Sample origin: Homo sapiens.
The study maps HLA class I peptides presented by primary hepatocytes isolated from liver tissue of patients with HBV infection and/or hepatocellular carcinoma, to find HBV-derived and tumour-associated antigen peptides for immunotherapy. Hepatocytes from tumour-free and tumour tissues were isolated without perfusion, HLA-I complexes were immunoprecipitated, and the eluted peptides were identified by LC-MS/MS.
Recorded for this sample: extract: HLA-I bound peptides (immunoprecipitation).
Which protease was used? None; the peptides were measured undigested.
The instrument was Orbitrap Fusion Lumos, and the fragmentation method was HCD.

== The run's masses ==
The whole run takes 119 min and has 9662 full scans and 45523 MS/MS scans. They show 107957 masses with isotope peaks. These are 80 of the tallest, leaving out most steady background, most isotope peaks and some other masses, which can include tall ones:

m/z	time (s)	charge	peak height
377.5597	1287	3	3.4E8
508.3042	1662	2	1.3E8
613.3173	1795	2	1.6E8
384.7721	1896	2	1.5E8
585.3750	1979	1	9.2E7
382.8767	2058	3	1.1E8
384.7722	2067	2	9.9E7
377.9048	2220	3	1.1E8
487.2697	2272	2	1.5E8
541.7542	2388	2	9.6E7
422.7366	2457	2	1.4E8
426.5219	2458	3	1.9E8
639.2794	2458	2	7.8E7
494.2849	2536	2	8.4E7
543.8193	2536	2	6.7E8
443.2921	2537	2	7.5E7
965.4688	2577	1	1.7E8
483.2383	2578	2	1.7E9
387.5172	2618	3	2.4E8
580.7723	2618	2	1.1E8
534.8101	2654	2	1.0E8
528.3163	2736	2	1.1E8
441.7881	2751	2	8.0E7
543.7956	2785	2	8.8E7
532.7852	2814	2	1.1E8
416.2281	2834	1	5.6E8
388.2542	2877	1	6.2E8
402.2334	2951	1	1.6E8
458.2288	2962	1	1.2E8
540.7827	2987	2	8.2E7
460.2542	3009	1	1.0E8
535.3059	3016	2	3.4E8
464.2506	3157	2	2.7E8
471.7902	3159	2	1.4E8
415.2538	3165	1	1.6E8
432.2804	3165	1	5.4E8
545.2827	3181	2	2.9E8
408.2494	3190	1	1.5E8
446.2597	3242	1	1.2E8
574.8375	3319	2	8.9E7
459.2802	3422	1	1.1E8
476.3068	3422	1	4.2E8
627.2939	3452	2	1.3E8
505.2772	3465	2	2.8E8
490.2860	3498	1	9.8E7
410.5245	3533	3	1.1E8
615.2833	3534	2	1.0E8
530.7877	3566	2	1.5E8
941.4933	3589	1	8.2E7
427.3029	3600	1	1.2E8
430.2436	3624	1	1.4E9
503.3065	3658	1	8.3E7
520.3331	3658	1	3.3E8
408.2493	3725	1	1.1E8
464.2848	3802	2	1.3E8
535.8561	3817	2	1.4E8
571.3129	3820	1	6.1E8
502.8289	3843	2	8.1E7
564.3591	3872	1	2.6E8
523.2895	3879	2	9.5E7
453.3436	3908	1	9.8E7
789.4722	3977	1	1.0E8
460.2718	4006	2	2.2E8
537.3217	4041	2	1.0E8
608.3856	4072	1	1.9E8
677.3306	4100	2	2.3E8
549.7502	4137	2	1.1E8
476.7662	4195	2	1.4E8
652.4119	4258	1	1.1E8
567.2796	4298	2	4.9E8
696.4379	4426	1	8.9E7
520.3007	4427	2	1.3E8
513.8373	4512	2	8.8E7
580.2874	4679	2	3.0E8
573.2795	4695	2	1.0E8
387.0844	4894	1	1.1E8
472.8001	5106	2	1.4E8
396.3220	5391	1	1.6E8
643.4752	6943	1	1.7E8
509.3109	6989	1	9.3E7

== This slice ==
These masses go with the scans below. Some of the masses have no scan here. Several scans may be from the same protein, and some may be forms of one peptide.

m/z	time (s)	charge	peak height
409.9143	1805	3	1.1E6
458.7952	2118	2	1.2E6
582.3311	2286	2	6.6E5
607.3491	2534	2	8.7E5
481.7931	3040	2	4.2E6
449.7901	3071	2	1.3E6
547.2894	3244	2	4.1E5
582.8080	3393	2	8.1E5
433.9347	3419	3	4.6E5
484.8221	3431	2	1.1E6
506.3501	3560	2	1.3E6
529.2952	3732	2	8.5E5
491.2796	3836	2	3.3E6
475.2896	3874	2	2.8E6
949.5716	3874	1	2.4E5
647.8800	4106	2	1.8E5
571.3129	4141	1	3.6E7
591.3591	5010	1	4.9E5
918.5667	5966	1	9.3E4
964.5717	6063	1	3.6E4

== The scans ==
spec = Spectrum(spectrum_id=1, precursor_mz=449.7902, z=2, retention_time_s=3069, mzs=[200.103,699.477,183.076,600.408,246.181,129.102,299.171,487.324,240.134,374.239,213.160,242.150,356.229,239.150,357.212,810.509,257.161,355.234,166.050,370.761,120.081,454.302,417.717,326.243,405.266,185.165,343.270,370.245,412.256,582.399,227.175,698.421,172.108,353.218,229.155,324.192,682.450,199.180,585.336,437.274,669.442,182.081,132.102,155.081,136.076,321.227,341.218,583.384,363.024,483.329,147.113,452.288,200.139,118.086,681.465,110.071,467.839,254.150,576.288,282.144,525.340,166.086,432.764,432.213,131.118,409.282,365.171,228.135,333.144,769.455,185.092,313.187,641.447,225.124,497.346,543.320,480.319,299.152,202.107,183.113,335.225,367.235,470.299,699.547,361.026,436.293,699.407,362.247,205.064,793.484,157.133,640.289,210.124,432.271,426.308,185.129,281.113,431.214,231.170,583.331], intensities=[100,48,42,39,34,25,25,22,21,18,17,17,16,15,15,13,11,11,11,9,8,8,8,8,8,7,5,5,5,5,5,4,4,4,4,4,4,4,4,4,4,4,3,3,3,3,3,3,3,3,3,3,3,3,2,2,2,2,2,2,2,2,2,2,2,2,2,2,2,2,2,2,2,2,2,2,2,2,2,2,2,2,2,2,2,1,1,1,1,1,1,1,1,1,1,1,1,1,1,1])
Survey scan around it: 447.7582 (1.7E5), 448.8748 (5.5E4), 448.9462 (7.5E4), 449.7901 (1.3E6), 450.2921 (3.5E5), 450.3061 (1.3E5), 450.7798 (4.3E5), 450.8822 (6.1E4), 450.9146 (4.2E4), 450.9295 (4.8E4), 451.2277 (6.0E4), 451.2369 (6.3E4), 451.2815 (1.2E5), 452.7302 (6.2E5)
Putative peptide: AQVLLQKV
Estimated probability: 99%
From: Methylmalonic aciduria type A protein, mitochondrial (MMAA, Q8IVH4)
Ions assigned:
118.086 → y1
246.181 → y2
374.239 → y3
487.324 → y4
600.408 → y5
699.477 → y6
200.103 → b2
299.171 → b3
412.256 → b4
525.340 → b5
229.155 → y2-NH3
356.229 → y3-H2O
357.212 → y3-NH3
470.299 → y4-NH3
583.384 → y5-NH3
682.450 → y6-NH3
810.509 → y7-NH3
183.076 → b2-NH3
282.144 → b3-NH3
172.108 → a2
497.346 → a5
185.165 → int VL-CO
199.180 → int LL-CO
200.139 → int QV-CO
213.160 → int VL
227.175 → int LL
228.135 → int QV
242.150 → int LQ
257.161 → int QK
326.243 → int VLL
341.218 → int QVL
355.234 → int LLQ
370.245 → int LQK
454.302 → int QVLL
483.329 → int LLQK

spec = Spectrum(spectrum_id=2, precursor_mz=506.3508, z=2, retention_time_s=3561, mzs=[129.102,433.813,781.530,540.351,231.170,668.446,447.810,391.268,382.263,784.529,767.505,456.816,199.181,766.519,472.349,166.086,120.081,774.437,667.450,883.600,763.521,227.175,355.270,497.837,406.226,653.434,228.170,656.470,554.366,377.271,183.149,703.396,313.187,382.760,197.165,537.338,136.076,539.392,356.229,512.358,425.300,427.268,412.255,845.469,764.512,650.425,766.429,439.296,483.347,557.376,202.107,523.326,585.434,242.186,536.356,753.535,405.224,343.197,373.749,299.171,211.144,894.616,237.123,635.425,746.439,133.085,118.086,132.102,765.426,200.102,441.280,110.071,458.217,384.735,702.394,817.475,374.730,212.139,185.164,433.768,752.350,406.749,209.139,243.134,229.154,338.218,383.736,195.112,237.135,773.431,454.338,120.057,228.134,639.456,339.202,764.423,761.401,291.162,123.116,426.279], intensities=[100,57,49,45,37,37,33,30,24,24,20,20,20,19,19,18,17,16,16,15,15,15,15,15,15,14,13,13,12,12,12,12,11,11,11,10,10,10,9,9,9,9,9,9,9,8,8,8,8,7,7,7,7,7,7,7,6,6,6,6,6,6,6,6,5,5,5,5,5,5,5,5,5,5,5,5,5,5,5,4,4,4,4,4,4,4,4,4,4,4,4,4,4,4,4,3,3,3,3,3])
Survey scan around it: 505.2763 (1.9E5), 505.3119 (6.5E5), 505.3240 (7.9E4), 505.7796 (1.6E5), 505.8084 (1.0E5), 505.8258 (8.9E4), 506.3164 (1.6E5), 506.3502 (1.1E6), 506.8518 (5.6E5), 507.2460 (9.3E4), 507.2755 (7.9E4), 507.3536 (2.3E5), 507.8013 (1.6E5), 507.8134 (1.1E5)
Putative peptide: KVQAIKLLV
Estimated probability: 99%
From: Sister chromatid cohesion protein PDS5 homolog A (PDS5A, Q29RF7)
Ions assigned:
118.086 → y1
231.170 → y2
472.349 → y4
585.434 → y5
656.470 → y6
784.529 → y7
883.600 → y8
228.170 → b2
356.229 → b3
427.268 → b4
540.351 → b5
668.446 → b6
781.530 → b7
391.268 → b7++
894.616 → b8
447.810 → b8++
454.338 → y4-H2O
767.505 → y7-NH3
211.144 → b2-NH3
338.218 → b3-H2O
339.202 → b3-NH3
523.326 → b5-NH3
763.521 → b7-H2O
382.263 → b7-H2O++
439.296 → b8-NH3++
512.358 → a5
753.535 → a7
497.837 → prec-NH3++
199.181 → int LL-CO
200.102 → int QA
227.175 → int LL
228.134 → int VQ
242.186 → int IK
299.171 → int VQA
313.187 → int QAI
355.270 → int IKL
412.255 → int VQAI
441.280 → int QAIK

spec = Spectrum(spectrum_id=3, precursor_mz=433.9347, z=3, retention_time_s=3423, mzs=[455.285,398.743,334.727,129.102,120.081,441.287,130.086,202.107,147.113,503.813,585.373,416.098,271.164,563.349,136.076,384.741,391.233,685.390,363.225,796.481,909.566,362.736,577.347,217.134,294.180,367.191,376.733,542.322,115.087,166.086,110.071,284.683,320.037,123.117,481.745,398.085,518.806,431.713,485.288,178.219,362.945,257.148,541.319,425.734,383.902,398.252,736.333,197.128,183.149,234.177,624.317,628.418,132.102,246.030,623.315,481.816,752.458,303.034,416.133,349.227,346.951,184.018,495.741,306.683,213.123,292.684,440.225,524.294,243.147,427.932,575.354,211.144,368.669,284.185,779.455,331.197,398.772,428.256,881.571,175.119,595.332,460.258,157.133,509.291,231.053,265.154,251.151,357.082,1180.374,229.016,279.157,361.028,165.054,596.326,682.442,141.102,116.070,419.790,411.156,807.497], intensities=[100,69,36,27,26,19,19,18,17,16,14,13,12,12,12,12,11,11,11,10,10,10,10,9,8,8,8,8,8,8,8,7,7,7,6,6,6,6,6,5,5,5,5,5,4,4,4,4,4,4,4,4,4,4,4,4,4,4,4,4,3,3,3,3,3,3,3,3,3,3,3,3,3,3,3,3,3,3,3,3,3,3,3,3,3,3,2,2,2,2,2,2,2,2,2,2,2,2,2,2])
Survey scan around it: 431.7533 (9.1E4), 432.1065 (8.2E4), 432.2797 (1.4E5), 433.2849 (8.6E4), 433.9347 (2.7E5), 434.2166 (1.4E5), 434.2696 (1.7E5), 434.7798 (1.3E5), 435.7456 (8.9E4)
Putative peptide: RRAEVLALPFK
Estimated probability: 99%
From: Integrator complex subunit 9 (INTS9, Q9NV88)
Ions assigned:
147.113 → y1
294.180 → y2
391.233 → y3
575.354 → y5
257.148 → b4++
306.683 → b5++
363.225 → b6++
796.481 → b7
398.743 → b7++
909.566 → b8
455.285 → b8++
503.813 → b9++
577.347 → b10++
129.102 → y1-H2O
130.086 → y1-NH3
485.288 → y9-H2O++
563.349 → y10-H2O++
595.332 → b5-NH3
779.455 → b7-NH3
881.571 → a8
427.932 → prec-H2O+++
428.256 → prec-NH3+++
183.149 → int LP-CO
211.144 → int LP
120.081 → immonium F

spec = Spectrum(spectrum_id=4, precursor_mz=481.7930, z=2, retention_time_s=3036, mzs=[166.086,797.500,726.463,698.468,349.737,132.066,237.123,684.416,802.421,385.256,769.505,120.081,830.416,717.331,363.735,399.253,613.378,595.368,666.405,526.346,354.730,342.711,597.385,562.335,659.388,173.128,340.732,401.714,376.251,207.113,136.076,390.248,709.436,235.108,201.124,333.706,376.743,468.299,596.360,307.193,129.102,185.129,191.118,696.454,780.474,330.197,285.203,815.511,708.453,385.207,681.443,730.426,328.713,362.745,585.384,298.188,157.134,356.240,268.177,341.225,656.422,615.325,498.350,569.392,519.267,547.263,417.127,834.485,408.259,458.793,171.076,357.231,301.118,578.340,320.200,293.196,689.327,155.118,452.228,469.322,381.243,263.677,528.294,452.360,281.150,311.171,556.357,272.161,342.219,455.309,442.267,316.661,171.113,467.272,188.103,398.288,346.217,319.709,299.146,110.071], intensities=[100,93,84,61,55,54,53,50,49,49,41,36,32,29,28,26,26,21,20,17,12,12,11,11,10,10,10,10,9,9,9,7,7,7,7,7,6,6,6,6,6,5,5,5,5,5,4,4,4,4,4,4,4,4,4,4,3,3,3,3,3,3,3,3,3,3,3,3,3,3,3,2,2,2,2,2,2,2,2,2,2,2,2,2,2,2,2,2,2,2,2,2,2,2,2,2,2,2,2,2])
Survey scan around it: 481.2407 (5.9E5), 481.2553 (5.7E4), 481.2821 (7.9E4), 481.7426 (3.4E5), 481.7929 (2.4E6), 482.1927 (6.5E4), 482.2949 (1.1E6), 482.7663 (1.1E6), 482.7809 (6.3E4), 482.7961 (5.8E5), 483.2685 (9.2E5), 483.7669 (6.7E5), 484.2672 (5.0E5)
Putative peptide: KRLGASLAF
Estimated probability: 99%
From: DNA-dependent protein kinase catalytic subunit (PRKDC, P78527)
Ions assigned:
166.086 → y1
237.123 → y2
834.485 → y8
285.203 → b2
398.288 → b3
455.309 → b4
526.346 → b5
263.677 → b5++
613.378 → b6
307.193 → b6++
726.463 → b7
363.735 → b7++
797.500 → b8
399.253 → b8++
268.177 → b2-NH3
595.368 → b6-H2O
298.188 → b6-H2O++
708.453 → b7-H2O
709.436 → b7-NH3
354.730 → b7-H2O++
780.474 → b8-NH3
390.248 → b8-H2O++
498.350 → a5
585.384 → a6
698.468 → a7
769.505 → a8
157.134 → int LA-CO
171.113 → int LG
173.128 → int SL-CO
185.129 → int LA
201.124 → int SL
272.161 → int ASL
120.081 → immonium F

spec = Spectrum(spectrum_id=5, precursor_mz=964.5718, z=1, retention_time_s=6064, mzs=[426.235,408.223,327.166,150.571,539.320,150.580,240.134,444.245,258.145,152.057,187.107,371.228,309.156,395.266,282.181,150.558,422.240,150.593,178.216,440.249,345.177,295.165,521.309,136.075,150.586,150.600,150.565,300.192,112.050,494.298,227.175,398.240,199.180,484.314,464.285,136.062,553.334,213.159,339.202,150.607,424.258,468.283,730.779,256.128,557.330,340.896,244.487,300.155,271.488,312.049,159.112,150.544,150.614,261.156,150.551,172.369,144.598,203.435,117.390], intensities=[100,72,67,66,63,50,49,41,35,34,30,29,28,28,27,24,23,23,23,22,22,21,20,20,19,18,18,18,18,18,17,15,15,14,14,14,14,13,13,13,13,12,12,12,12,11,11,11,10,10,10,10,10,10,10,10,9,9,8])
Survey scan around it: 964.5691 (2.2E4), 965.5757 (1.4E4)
Putative peptide: SVASVLLYL
Estimated probability: 95%
From: DNA-dependent protein kinase catalytic subunit (PRKDC, P78527)
Ions assigned:
295.165 → y2
187.107 → b2
258.145 → b3
345.177 → b4
444.245 → b5
557.330 → b6
327.166 → b4-H2O
426.235 → b5-H2O
539.320 → b6-H2O
159.112 → a2
282.181 → int SVL-H2O
300.192 → int SVL
371.228 → int ASVL
136.075 → immonium Y

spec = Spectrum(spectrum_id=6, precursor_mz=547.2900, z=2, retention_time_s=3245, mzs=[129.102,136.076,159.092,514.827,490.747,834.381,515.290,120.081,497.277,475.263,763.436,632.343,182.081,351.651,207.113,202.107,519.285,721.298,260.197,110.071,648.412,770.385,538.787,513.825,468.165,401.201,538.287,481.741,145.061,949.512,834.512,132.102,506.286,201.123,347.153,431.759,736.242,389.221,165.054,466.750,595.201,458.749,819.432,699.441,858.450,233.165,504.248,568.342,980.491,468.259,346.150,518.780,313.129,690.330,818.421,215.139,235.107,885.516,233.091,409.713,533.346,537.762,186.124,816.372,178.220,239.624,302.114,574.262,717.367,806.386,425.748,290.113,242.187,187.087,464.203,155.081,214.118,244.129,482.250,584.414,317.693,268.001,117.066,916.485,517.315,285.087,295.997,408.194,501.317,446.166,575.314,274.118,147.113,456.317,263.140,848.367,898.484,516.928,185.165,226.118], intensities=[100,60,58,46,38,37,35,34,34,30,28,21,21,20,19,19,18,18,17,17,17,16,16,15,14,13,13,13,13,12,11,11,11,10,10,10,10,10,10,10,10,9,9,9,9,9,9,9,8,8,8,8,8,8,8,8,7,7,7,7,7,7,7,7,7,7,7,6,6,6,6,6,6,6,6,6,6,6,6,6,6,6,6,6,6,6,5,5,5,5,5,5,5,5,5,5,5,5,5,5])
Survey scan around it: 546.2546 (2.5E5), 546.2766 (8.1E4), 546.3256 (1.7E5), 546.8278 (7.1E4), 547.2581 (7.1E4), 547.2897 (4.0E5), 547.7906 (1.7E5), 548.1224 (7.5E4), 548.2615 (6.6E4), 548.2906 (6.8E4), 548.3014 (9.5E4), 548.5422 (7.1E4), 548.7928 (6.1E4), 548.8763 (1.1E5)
Putative peptide: GSWDKM[Oxidation]LKI
Estimated probability: 99%
From: Ribosome biogenesis protein WDR12 (WDR12, Q9GZL7)
Ions assigned:
132.102 → y1
260.197 → y2
648.412 → y5
763.436 → y6
949.512 → y7
475.263 → y7++
518.780 → y8++
145.061 → b2
446.166 → b4
574.262 → b5
721.298 → b6
834.381 → b7
481.741 → b8++
242.187 → y2-H2O
456.317 → y4-CH4SO
584.414 → y5-CH4SO
699.441 → y6-CH4SO
885.516 → y7-CH4SO
466.750 → y7-NH3++
313.129 → b3-H2O
770.385 → b7-CH4SO
816.372 → b7-H2O
898.484 → b8-CH4SO
117.066 → a2
806.386 → a7
515.290 → prec-CH4SO++
538.287 → prec-H2O++
389.221 → int KM[Oxidation]L
504.248 → int DKM[Oxidation]L
517.315 → int KM[Oxidation]LK
159.092 → immonium W
538.787 → prec-H2O++ isotope

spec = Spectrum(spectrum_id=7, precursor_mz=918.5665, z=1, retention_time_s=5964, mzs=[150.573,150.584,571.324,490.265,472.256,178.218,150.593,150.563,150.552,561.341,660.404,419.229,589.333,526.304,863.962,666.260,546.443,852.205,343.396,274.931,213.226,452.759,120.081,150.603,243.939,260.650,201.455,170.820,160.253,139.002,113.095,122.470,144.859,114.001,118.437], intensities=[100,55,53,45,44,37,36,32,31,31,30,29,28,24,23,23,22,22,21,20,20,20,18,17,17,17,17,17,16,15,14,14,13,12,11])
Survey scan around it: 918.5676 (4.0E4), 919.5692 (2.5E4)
Putative peptide: GLFTAVVLV
Estimated probability: 85%
From: Nuclear receptor subfamily 1 group D member 1 (NR1D1, P20393)
Ions assigned:
419.229 → b4
490.265 → b5
589.333 → b6
472.256 → b5-H2O
571.324 → b6-H2O
561.341 → a6
120.081 → immonium F

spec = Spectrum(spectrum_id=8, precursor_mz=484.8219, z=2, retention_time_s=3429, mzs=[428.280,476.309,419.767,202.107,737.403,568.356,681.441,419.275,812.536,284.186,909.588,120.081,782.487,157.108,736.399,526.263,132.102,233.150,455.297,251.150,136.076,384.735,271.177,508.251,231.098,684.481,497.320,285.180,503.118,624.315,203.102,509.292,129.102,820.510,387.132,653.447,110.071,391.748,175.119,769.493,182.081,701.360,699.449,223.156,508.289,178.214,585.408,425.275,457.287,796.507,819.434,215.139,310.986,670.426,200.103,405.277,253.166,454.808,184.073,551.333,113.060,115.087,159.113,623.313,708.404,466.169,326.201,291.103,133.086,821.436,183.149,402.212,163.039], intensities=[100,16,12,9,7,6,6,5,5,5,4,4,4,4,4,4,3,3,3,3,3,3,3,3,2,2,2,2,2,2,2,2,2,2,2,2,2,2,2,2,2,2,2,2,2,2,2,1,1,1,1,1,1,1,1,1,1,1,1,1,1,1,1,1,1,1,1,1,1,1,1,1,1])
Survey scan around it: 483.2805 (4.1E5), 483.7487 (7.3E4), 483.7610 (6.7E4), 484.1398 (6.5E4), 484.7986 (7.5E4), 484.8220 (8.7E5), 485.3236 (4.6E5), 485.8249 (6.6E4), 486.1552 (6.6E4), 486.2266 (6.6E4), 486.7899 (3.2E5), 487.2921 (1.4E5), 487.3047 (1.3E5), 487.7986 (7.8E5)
Putative peptide: RQVLALRI
Estimated probability: 99%
From: Conserved oligomeric Golgi complex subunit 4 (COG4, Q9H9E3)
Ions assigned:
132.102 → y1
585.408 → y5
684.481 → y6
812.536 → y7
497.320 → b4
568.356 → b5
681.441 → b6
419.275 → b7++
271.177 → y2-NH3
455.297 → y4-NH3
551.333 → b5-NH3
820.510 → b7-NH3
653.447 → a6
476.309 → prec-NH3++

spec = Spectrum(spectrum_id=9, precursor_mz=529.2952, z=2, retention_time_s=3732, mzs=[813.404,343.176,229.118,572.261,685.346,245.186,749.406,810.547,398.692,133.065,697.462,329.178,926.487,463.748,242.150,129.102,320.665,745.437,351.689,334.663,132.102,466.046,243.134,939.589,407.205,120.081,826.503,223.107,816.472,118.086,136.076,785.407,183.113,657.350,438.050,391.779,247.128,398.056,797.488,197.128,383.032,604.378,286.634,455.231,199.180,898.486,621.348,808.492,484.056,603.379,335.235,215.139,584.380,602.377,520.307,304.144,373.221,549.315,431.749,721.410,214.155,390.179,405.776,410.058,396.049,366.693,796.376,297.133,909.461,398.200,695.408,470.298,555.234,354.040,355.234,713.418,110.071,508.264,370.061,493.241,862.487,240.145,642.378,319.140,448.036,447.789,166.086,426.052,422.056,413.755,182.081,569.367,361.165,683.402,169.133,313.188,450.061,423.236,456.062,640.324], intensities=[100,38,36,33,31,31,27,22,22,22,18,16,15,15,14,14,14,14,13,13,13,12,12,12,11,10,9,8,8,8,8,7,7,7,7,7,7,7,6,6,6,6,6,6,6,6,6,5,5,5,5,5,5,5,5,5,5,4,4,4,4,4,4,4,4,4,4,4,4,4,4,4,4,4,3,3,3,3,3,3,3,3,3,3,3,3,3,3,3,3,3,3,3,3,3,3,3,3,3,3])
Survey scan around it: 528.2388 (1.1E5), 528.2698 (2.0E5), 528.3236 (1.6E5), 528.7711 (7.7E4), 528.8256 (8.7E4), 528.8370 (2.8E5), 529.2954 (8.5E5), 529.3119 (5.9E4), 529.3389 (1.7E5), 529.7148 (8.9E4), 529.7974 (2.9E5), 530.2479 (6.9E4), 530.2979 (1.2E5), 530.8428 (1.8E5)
Putative peptide: RM[Oxidation]GPNLQLI
Estimated probability: 90%
From: Conserved oligomeric Golgi complex subunit 4 (COG4, Q9H9E3)
Ions assigned:
132.102 → y1
245.186 → y2
304.144 → b2
361.165 → b3
572.261 → b5
286.634 → b5++
685.346 → b6
343.176 → b6++
813.404 → b7
407.205 → b7++
926.487 → b8
463.748 → b8++
355.234 → y3-H2O
240.145 → b2-CH4SO
508.264 → b5-CH4SO
555.234 → b5-NH3
621.348 → b6-CH4SO
334.663 → b6-NH3++
749.406 → b7-CH4SO
796.376 → b7-NH3
398.200 → b7-H2O++
398.692 → b7-NH3++
862.487 → b8-CH4SO
909.461 → b8-NH3
455.231 → b8-NH3++
657.350 → a6
785.407 → a7
898.486 → a8
Another precursor seems to contribute: QLAPVFQRV/2 at m/z 529.31, with y1 118.086, b2 242.150, b3 313.188, y4 549.315, y6 745.437, y7 816.472

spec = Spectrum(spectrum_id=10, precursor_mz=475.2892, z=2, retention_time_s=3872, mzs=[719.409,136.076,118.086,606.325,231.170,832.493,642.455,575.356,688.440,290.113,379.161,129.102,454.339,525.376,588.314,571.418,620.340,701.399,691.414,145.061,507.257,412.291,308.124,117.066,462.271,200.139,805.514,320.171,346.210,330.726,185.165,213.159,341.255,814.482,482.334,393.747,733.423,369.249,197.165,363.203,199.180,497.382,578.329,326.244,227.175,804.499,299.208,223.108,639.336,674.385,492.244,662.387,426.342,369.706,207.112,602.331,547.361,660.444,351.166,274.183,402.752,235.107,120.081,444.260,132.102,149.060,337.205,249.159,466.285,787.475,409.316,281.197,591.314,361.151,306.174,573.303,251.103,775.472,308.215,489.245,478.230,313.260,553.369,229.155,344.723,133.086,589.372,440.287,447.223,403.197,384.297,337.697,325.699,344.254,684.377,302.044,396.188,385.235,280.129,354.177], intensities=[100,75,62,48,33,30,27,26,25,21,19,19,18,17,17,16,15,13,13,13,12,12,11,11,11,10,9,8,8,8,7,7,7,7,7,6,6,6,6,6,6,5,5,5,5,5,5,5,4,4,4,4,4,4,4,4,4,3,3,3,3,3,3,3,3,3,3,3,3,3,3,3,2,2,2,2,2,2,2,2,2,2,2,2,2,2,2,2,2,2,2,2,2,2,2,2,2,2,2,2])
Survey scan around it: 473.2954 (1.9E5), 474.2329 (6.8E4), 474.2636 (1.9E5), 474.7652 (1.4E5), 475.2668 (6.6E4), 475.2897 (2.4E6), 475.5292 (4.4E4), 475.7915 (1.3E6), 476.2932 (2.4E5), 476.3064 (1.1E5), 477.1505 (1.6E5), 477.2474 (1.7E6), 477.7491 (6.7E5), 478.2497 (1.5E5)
Putative peptide: GSYAKVLLV
Estimated probability: 99%
From: Protein kinase C zeta type (PRKCZ, Q05513) (or a close relative)
Ions assigned:
118.086 → y1
231.170 → y2
344.254 → y3
571.418 → y5
642.455 → y6
805.514 → y7
145.061 → b2
308.124 → b3
379.161 → b4
507.257 → b5
606.325 → b6
719.409 → b7
832.493 → b8
213.159 → y2-H2O
326.244 → y3-H2O
290.113 → b3-H2O
361.151 → b4-H2O
489.245 → b5-H2O
588.314 → b6-H2O
701.399 → b7-H2O
814.482 → b8-H2O
117.066 → a2
280.129 → a3
351.166 → a4
578.329 → a6
691.414 → a7
804.499 → a8
466.285 → prec-H2O++
199.180 → int LL-CO
200.139 → int AK
207.112 → int YA-CO
223.108 → int SY-CO
227.175 → int LL
235.107 → int YA
251.103 → int SY
299.208 → int AKV
341.255 → int KVL
363.203 → int YAK
412.291 → int AKVL
454.339 → int KVLL
462.271 → int YAKV
136.076 → immonium Y

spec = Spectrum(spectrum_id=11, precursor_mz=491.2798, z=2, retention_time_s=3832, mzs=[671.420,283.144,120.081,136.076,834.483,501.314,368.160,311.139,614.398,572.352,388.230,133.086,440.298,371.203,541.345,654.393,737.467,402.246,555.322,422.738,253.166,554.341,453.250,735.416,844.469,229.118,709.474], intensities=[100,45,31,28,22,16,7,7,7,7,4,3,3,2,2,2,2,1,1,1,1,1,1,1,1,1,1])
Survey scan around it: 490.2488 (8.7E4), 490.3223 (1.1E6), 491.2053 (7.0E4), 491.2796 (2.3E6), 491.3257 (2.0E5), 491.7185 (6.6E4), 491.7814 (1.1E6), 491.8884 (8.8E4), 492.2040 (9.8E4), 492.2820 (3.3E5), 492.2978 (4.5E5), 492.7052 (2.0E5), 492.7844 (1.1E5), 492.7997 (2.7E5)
Putative peptide: FYGIIRNV
Estimated probability: 99%
From: DNA-dependent protein kinase catalytic subunit (PRKDC, P78527)
Ions assigned:
388.230 → y3
501.314 → y4
614.398 → y5
671.420 → y6
834.483 → y7
311.139 → b2
368.160 → b3
371.203 → y3-NH3
654.393 → y6-NH3
283.144 → a2
440.298 → int GIIR
120.081 → immonium F
136.076 → immonium Y

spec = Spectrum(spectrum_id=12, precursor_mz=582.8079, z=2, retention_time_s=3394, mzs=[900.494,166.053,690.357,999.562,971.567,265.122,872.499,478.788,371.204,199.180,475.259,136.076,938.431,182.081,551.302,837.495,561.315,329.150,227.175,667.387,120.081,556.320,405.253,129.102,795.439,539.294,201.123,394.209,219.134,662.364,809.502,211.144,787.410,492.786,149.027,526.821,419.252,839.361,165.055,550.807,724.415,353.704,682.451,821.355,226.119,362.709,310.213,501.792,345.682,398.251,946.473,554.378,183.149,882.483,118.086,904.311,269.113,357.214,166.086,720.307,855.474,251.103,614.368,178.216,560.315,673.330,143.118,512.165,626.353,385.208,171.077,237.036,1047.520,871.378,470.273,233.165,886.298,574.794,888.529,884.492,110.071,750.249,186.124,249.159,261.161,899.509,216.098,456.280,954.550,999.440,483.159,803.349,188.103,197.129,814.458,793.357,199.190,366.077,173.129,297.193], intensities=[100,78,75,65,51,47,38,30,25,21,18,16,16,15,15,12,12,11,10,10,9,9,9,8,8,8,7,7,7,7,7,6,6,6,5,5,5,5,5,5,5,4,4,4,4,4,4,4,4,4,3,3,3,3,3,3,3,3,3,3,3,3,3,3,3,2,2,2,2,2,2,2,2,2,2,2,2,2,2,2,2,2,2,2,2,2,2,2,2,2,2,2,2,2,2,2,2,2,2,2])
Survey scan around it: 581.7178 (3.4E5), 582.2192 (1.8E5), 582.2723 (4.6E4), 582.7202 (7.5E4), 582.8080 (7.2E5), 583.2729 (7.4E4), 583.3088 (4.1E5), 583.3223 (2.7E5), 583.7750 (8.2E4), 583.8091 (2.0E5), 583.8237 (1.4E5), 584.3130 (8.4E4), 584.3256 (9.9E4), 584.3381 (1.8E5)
Putative peptide: RQLYEPLVM[Oxidation]
Estimated probability: 99%
From: DNA-dependent protein kinase catalytic subunit (PRKDC, P78527)
Ions assigned:
166.053 → y1
265.122 → y2
475.259 → y4
398.251 → b3
561.315 → b4
690.357 → b5
345.682 → b5++
787.410 → b6
394.209 → b6++
900.494 → b7
999.562 → b8
201.123 → y2-CH4SO
673.330 → b5-NH3
882.483 → b7-H2O
662.364 → a5
872.499 → a7
971.567 → a8
550.807 → prec-CH4SO++
183.149 → int PL-CO
211.144 → int PL
310.213 → int PLV
136.076 → immonium Y
Another precursor seems to contribute: RVDPAKGLFY/2 at m/z 583.32, with y1 182.081, y2 329.150, b3 371.204, b5 539.294, b6 667.387, b7 724.415, y7 795.439, b8 837.495

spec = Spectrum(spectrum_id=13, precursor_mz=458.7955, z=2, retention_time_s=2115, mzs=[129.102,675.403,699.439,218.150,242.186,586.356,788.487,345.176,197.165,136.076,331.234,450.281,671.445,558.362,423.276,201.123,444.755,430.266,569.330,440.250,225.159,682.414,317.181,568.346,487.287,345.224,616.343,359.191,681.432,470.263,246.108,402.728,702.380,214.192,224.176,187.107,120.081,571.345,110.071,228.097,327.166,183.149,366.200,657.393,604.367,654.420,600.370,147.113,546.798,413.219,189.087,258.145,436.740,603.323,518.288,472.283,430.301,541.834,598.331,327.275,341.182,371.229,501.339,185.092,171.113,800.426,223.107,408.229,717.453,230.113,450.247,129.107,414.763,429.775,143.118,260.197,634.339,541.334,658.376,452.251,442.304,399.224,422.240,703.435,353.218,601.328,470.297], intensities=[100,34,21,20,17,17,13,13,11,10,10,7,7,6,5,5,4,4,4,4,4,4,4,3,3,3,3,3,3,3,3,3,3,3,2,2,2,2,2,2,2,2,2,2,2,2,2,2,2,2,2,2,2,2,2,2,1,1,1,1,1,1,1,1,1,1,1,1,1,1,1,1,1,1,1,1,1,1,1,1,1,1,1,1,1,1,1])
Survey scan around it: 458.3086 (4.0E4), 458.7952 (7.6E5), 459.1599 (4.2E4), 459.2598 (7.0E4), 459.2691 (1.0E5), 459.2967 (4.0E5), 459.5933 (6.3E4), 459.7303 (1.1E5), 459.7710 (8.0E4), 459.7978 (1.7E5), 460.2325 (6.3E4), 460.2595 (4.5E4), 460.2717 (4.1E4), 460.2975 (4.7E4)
Putative peptide: KISSAVLKA
Estimated probability: 99%
From: NADH dehydrogenase [ubiquinone] 1 alpha subcomplex subunit 8 (NDUFA8, P51970)
Ions assigned:
218.150 → y2
331.234 → y3
430.301 → y4
501.339 → y5
675.403 → y7
788.487 → y8
242.186 → b2
487.287 → b5
586.356 → b6
699.439 → b7
201.123 → y2-NH3
571.345 → y6-NH3
657.393 → y7-H2O
658.376 → y7-NH3
224.176 → b2-H2O
225.159 → b2-NH3
399.224 → b4-NH3
470.263 → b5-NH3
568.346 → b6-H2O
569.330 → b6-NH3
681.432 → b7-H2O
682.414 → b7-NH3
214.192 → a2
558.362 → a6
671.445 → a7
450.281 → prec-NH3++
143.118 → int AV-CO
171.113 → int AV
228.097 → int SSA-H2O
246.108 → int SSA
258.145 → int SAV
345.176 → int SSAV
359.191 → int ISSA
371.229 → int SAVL

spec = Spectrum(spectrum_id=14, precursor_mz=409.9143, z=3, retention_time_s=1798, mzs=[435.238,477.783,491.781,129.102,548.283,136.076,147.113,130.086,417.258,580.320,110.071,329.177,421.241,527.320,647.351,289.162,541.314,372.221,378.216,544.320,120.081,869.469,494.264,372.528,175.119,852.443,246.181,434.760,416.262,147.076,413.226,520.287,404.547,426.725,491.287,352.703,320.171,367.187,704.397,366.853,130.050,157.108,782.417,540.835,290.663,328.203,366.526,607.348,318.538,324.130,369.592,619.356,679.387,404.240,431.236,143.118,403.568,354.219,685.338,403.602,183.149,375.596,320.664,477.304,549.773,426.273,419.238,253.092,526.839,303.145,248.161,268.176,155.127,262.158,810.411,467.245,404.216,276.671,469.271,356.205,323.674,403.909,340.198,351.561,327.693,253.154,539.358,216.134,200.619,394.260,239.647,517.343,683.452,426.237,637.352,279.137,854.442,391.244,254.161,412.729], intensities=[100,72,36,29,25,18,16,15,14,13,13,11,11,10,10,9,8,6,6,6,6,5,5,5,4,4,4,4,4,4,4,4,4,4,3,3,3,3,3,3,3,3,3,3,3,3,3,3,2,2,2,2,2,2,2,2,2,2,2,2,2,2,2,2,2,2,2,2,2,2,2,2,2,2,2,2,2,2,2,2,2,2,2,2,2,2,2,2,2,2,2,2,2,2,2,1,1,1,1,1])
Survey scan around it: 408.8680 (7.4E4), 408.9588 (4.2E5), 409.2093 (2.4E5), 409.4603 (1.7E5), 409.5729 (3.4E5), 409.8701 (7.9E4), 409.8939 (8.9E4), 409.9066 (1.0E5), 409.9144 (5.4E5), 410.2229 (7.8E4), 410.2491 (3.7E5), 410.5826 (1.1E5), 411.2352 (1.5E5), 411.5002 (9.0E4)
Putative peptide: RRNGIGTNLVK
Estimated probability: 99%
From: N-alpha-acetyltransferase 30 (NAA30, Q147X3)
Ions assigned:
147.113 → y1
246.181 → y2
157.108 → b2++
327.693 → b6++
378.216 → b7++
869.469 → b8
435.238 → b8++
491.781 → b9++
541.314 → b10++
129.102 → y1-H2O
130.086 → y1-NH3
467.245 → b4-NH3
637.352 → b6-NH3
852.443 → b8-NH3
426.237 → b8-H2O++
426.725 → b8-NH3++
403.909 → prec-H2O+++
404.240 → prec-NH3+++
Another precursor seems to contribute: LRYDHQQRL/3 at m/z 410.22, with y3 416.262, y4 544.320, b4 548.283, b5 685.338

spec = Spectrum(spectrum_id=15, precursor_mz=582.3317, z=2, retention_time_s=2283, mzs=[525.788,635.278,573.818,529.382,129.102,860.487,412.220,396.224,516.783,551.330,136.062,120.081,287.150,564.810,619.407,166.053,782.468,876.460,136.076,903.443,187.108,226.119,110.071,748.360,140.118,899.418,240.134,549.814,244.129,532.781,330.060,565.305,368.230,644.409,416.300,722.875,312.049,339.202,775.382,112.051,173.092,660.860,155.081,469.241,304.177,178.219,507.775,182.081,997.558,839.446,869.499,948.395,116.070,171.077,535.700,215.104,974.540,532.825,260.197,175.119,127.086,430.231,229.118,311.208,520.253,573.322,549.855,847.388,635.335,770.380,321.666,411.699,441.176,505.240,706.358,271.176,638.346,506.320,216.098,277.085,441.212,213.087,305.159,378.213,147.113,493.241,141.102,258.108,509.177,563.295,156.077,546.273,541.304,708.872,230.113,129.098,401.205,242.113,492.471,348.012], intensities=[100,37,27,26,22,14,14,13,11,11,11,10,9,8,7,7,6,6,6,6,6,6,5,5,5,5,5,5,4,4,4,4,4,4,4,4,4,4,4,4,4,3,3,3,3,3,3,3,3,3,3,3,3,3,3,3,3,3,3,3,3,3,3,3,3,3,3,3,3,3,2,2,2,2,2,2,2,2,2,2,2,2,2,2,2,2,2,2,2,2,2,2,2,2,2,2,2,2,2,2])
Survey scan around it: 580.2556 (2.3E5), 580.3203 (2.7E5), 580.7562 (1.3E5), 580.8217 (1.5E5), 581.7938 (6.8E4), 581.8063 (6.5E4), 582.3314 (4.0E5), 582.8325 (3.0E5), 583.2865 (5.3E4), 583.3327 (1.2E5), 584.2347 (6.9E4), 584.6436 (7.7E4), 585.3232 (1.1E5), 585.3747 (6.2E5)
Putative peptide: FRSEDIKRL
Estimated probability: 99%
From: Conserved oligomeric Golgi complex subunit 4 (COG4, Q9H9E3)
Ions assigned:
416.300 → y3
529.382 → y4
644.409 → y5
860.487 → y7
304.177 → b2
520.253 → b4
635.278 → b5
748.360 → b6
876.460 → b7
516.783 → b8++
271.176 → y2-NH3
287.150 → b2-NH3
507.775 → b8-H2O++
573.322 → prec-H2O++
573.818 → prec-NH3++
120.081 → immonium F

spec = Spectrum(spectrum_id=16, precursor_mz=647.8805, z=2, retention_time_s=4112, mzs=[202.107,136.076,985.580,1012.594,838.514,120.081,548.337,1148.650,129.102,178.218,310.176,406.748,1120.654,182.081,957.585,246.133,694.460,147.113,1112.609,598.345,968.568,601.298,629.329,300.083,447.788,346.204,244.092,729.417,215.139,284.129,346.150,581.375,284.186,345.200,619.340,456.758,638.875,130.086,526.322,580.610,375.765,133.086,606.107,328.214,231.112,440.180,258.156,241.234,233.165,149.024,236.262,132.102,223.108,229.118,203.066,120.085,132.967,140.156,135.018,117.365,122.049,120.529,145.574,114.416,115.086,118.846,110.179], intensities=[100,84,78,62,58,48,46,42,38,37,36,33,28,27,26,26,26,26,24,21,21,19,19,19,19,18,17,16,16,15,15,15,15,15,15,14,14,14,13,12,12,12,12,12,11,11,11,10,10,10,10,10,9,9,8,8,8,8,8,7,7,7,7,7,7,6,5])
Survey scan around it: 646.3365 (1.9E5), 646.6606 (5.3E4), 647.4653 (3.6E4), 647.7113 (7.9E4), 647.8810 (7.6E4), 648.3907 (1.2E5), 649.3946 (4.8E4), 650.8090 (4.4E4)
Putative peptide: TRLPLISGFYK
Estimated probability: 99%
From: DNA-dependent protein kinase catalytic subunit (PRKDC, P78527)
Ions assigned:
147.113 → y1
310.176 → y2
601.298 → y5
258.156 → b2
581.375 → b5
694.460 → b6
838.514 → b8
985.580 → b9
1148.650 → b10
129.102 → y1-H2O
130.086 → y1-NH3
957.585 → a9
1120.654 → a10
638.875 → prec-H2O++
120.081 → immonium F
136.076 → immonium Y

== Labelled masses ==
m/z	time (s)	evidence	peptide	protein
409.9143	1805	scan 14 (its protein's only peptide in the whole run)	RRNGIGTNLVK	NAA30 (rests on one peptide)
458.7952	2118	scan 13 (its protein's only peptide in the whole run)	KISSAVLKA	NDUFA8 (rests on one peptide)
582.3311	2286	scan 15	FRSEDIKRL	COG4
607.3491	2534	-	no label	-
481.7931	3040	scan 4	KRLGASLAF	PRKDC
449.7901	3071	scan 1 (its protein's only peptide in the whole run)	AQVLLQKV	MMAA (rests on one peptide)
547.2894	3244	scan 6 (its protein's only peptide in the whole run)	GSWDKM[Oxidation]LKI	WDR12 (rests on one peptide)
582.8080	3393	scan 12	RQLYEPLVM[Oxidation]	PRKDC
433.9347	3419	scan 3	RRAEVLALPFK	INTS9
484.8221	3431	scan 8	RQVLALRI	COG4
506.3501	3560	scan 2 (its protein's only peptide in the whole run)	KVQAIKLLV	PDS5A (rests on one peptide)
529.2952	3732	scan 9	RM[Oxidation]GPNLQLI	COG4
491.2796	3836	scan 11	FYGIIRNV	PRKDC
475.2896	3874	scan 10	GSYAKVLLV	PRKCZ (or a close relative)
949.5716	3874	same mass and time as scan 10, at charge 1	GSYAKVLLV	PRKCZ (or a close relative)
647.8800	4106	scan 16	TRLPLISGFYK	PRKDC
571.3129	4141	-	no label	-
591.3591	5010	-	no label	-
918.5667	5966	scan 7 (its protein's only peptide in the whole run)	GLFTAVVLV	NR1D1 (rests on one peptide)
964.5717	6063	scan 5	SVASVLLYL	PRKDC

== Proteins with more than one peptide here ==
- Scans 4, 5, 11, 12 and 16: 5 peptides of DNA-dependent protein kinase catalytic subunit (PRKDC, P78527). These scans cover residues 345-352, 416-424, 658-668, 981-989 and 1074-1082 of its 4128 residues.
- Scans 8, 9 and 15: 3 peptides of Conserved oligomeric Golgi complex subunit 4 (COG4, Q9H9E3). These scans cover residues 79-87, 766-773 and 775-783 of its 785 residues.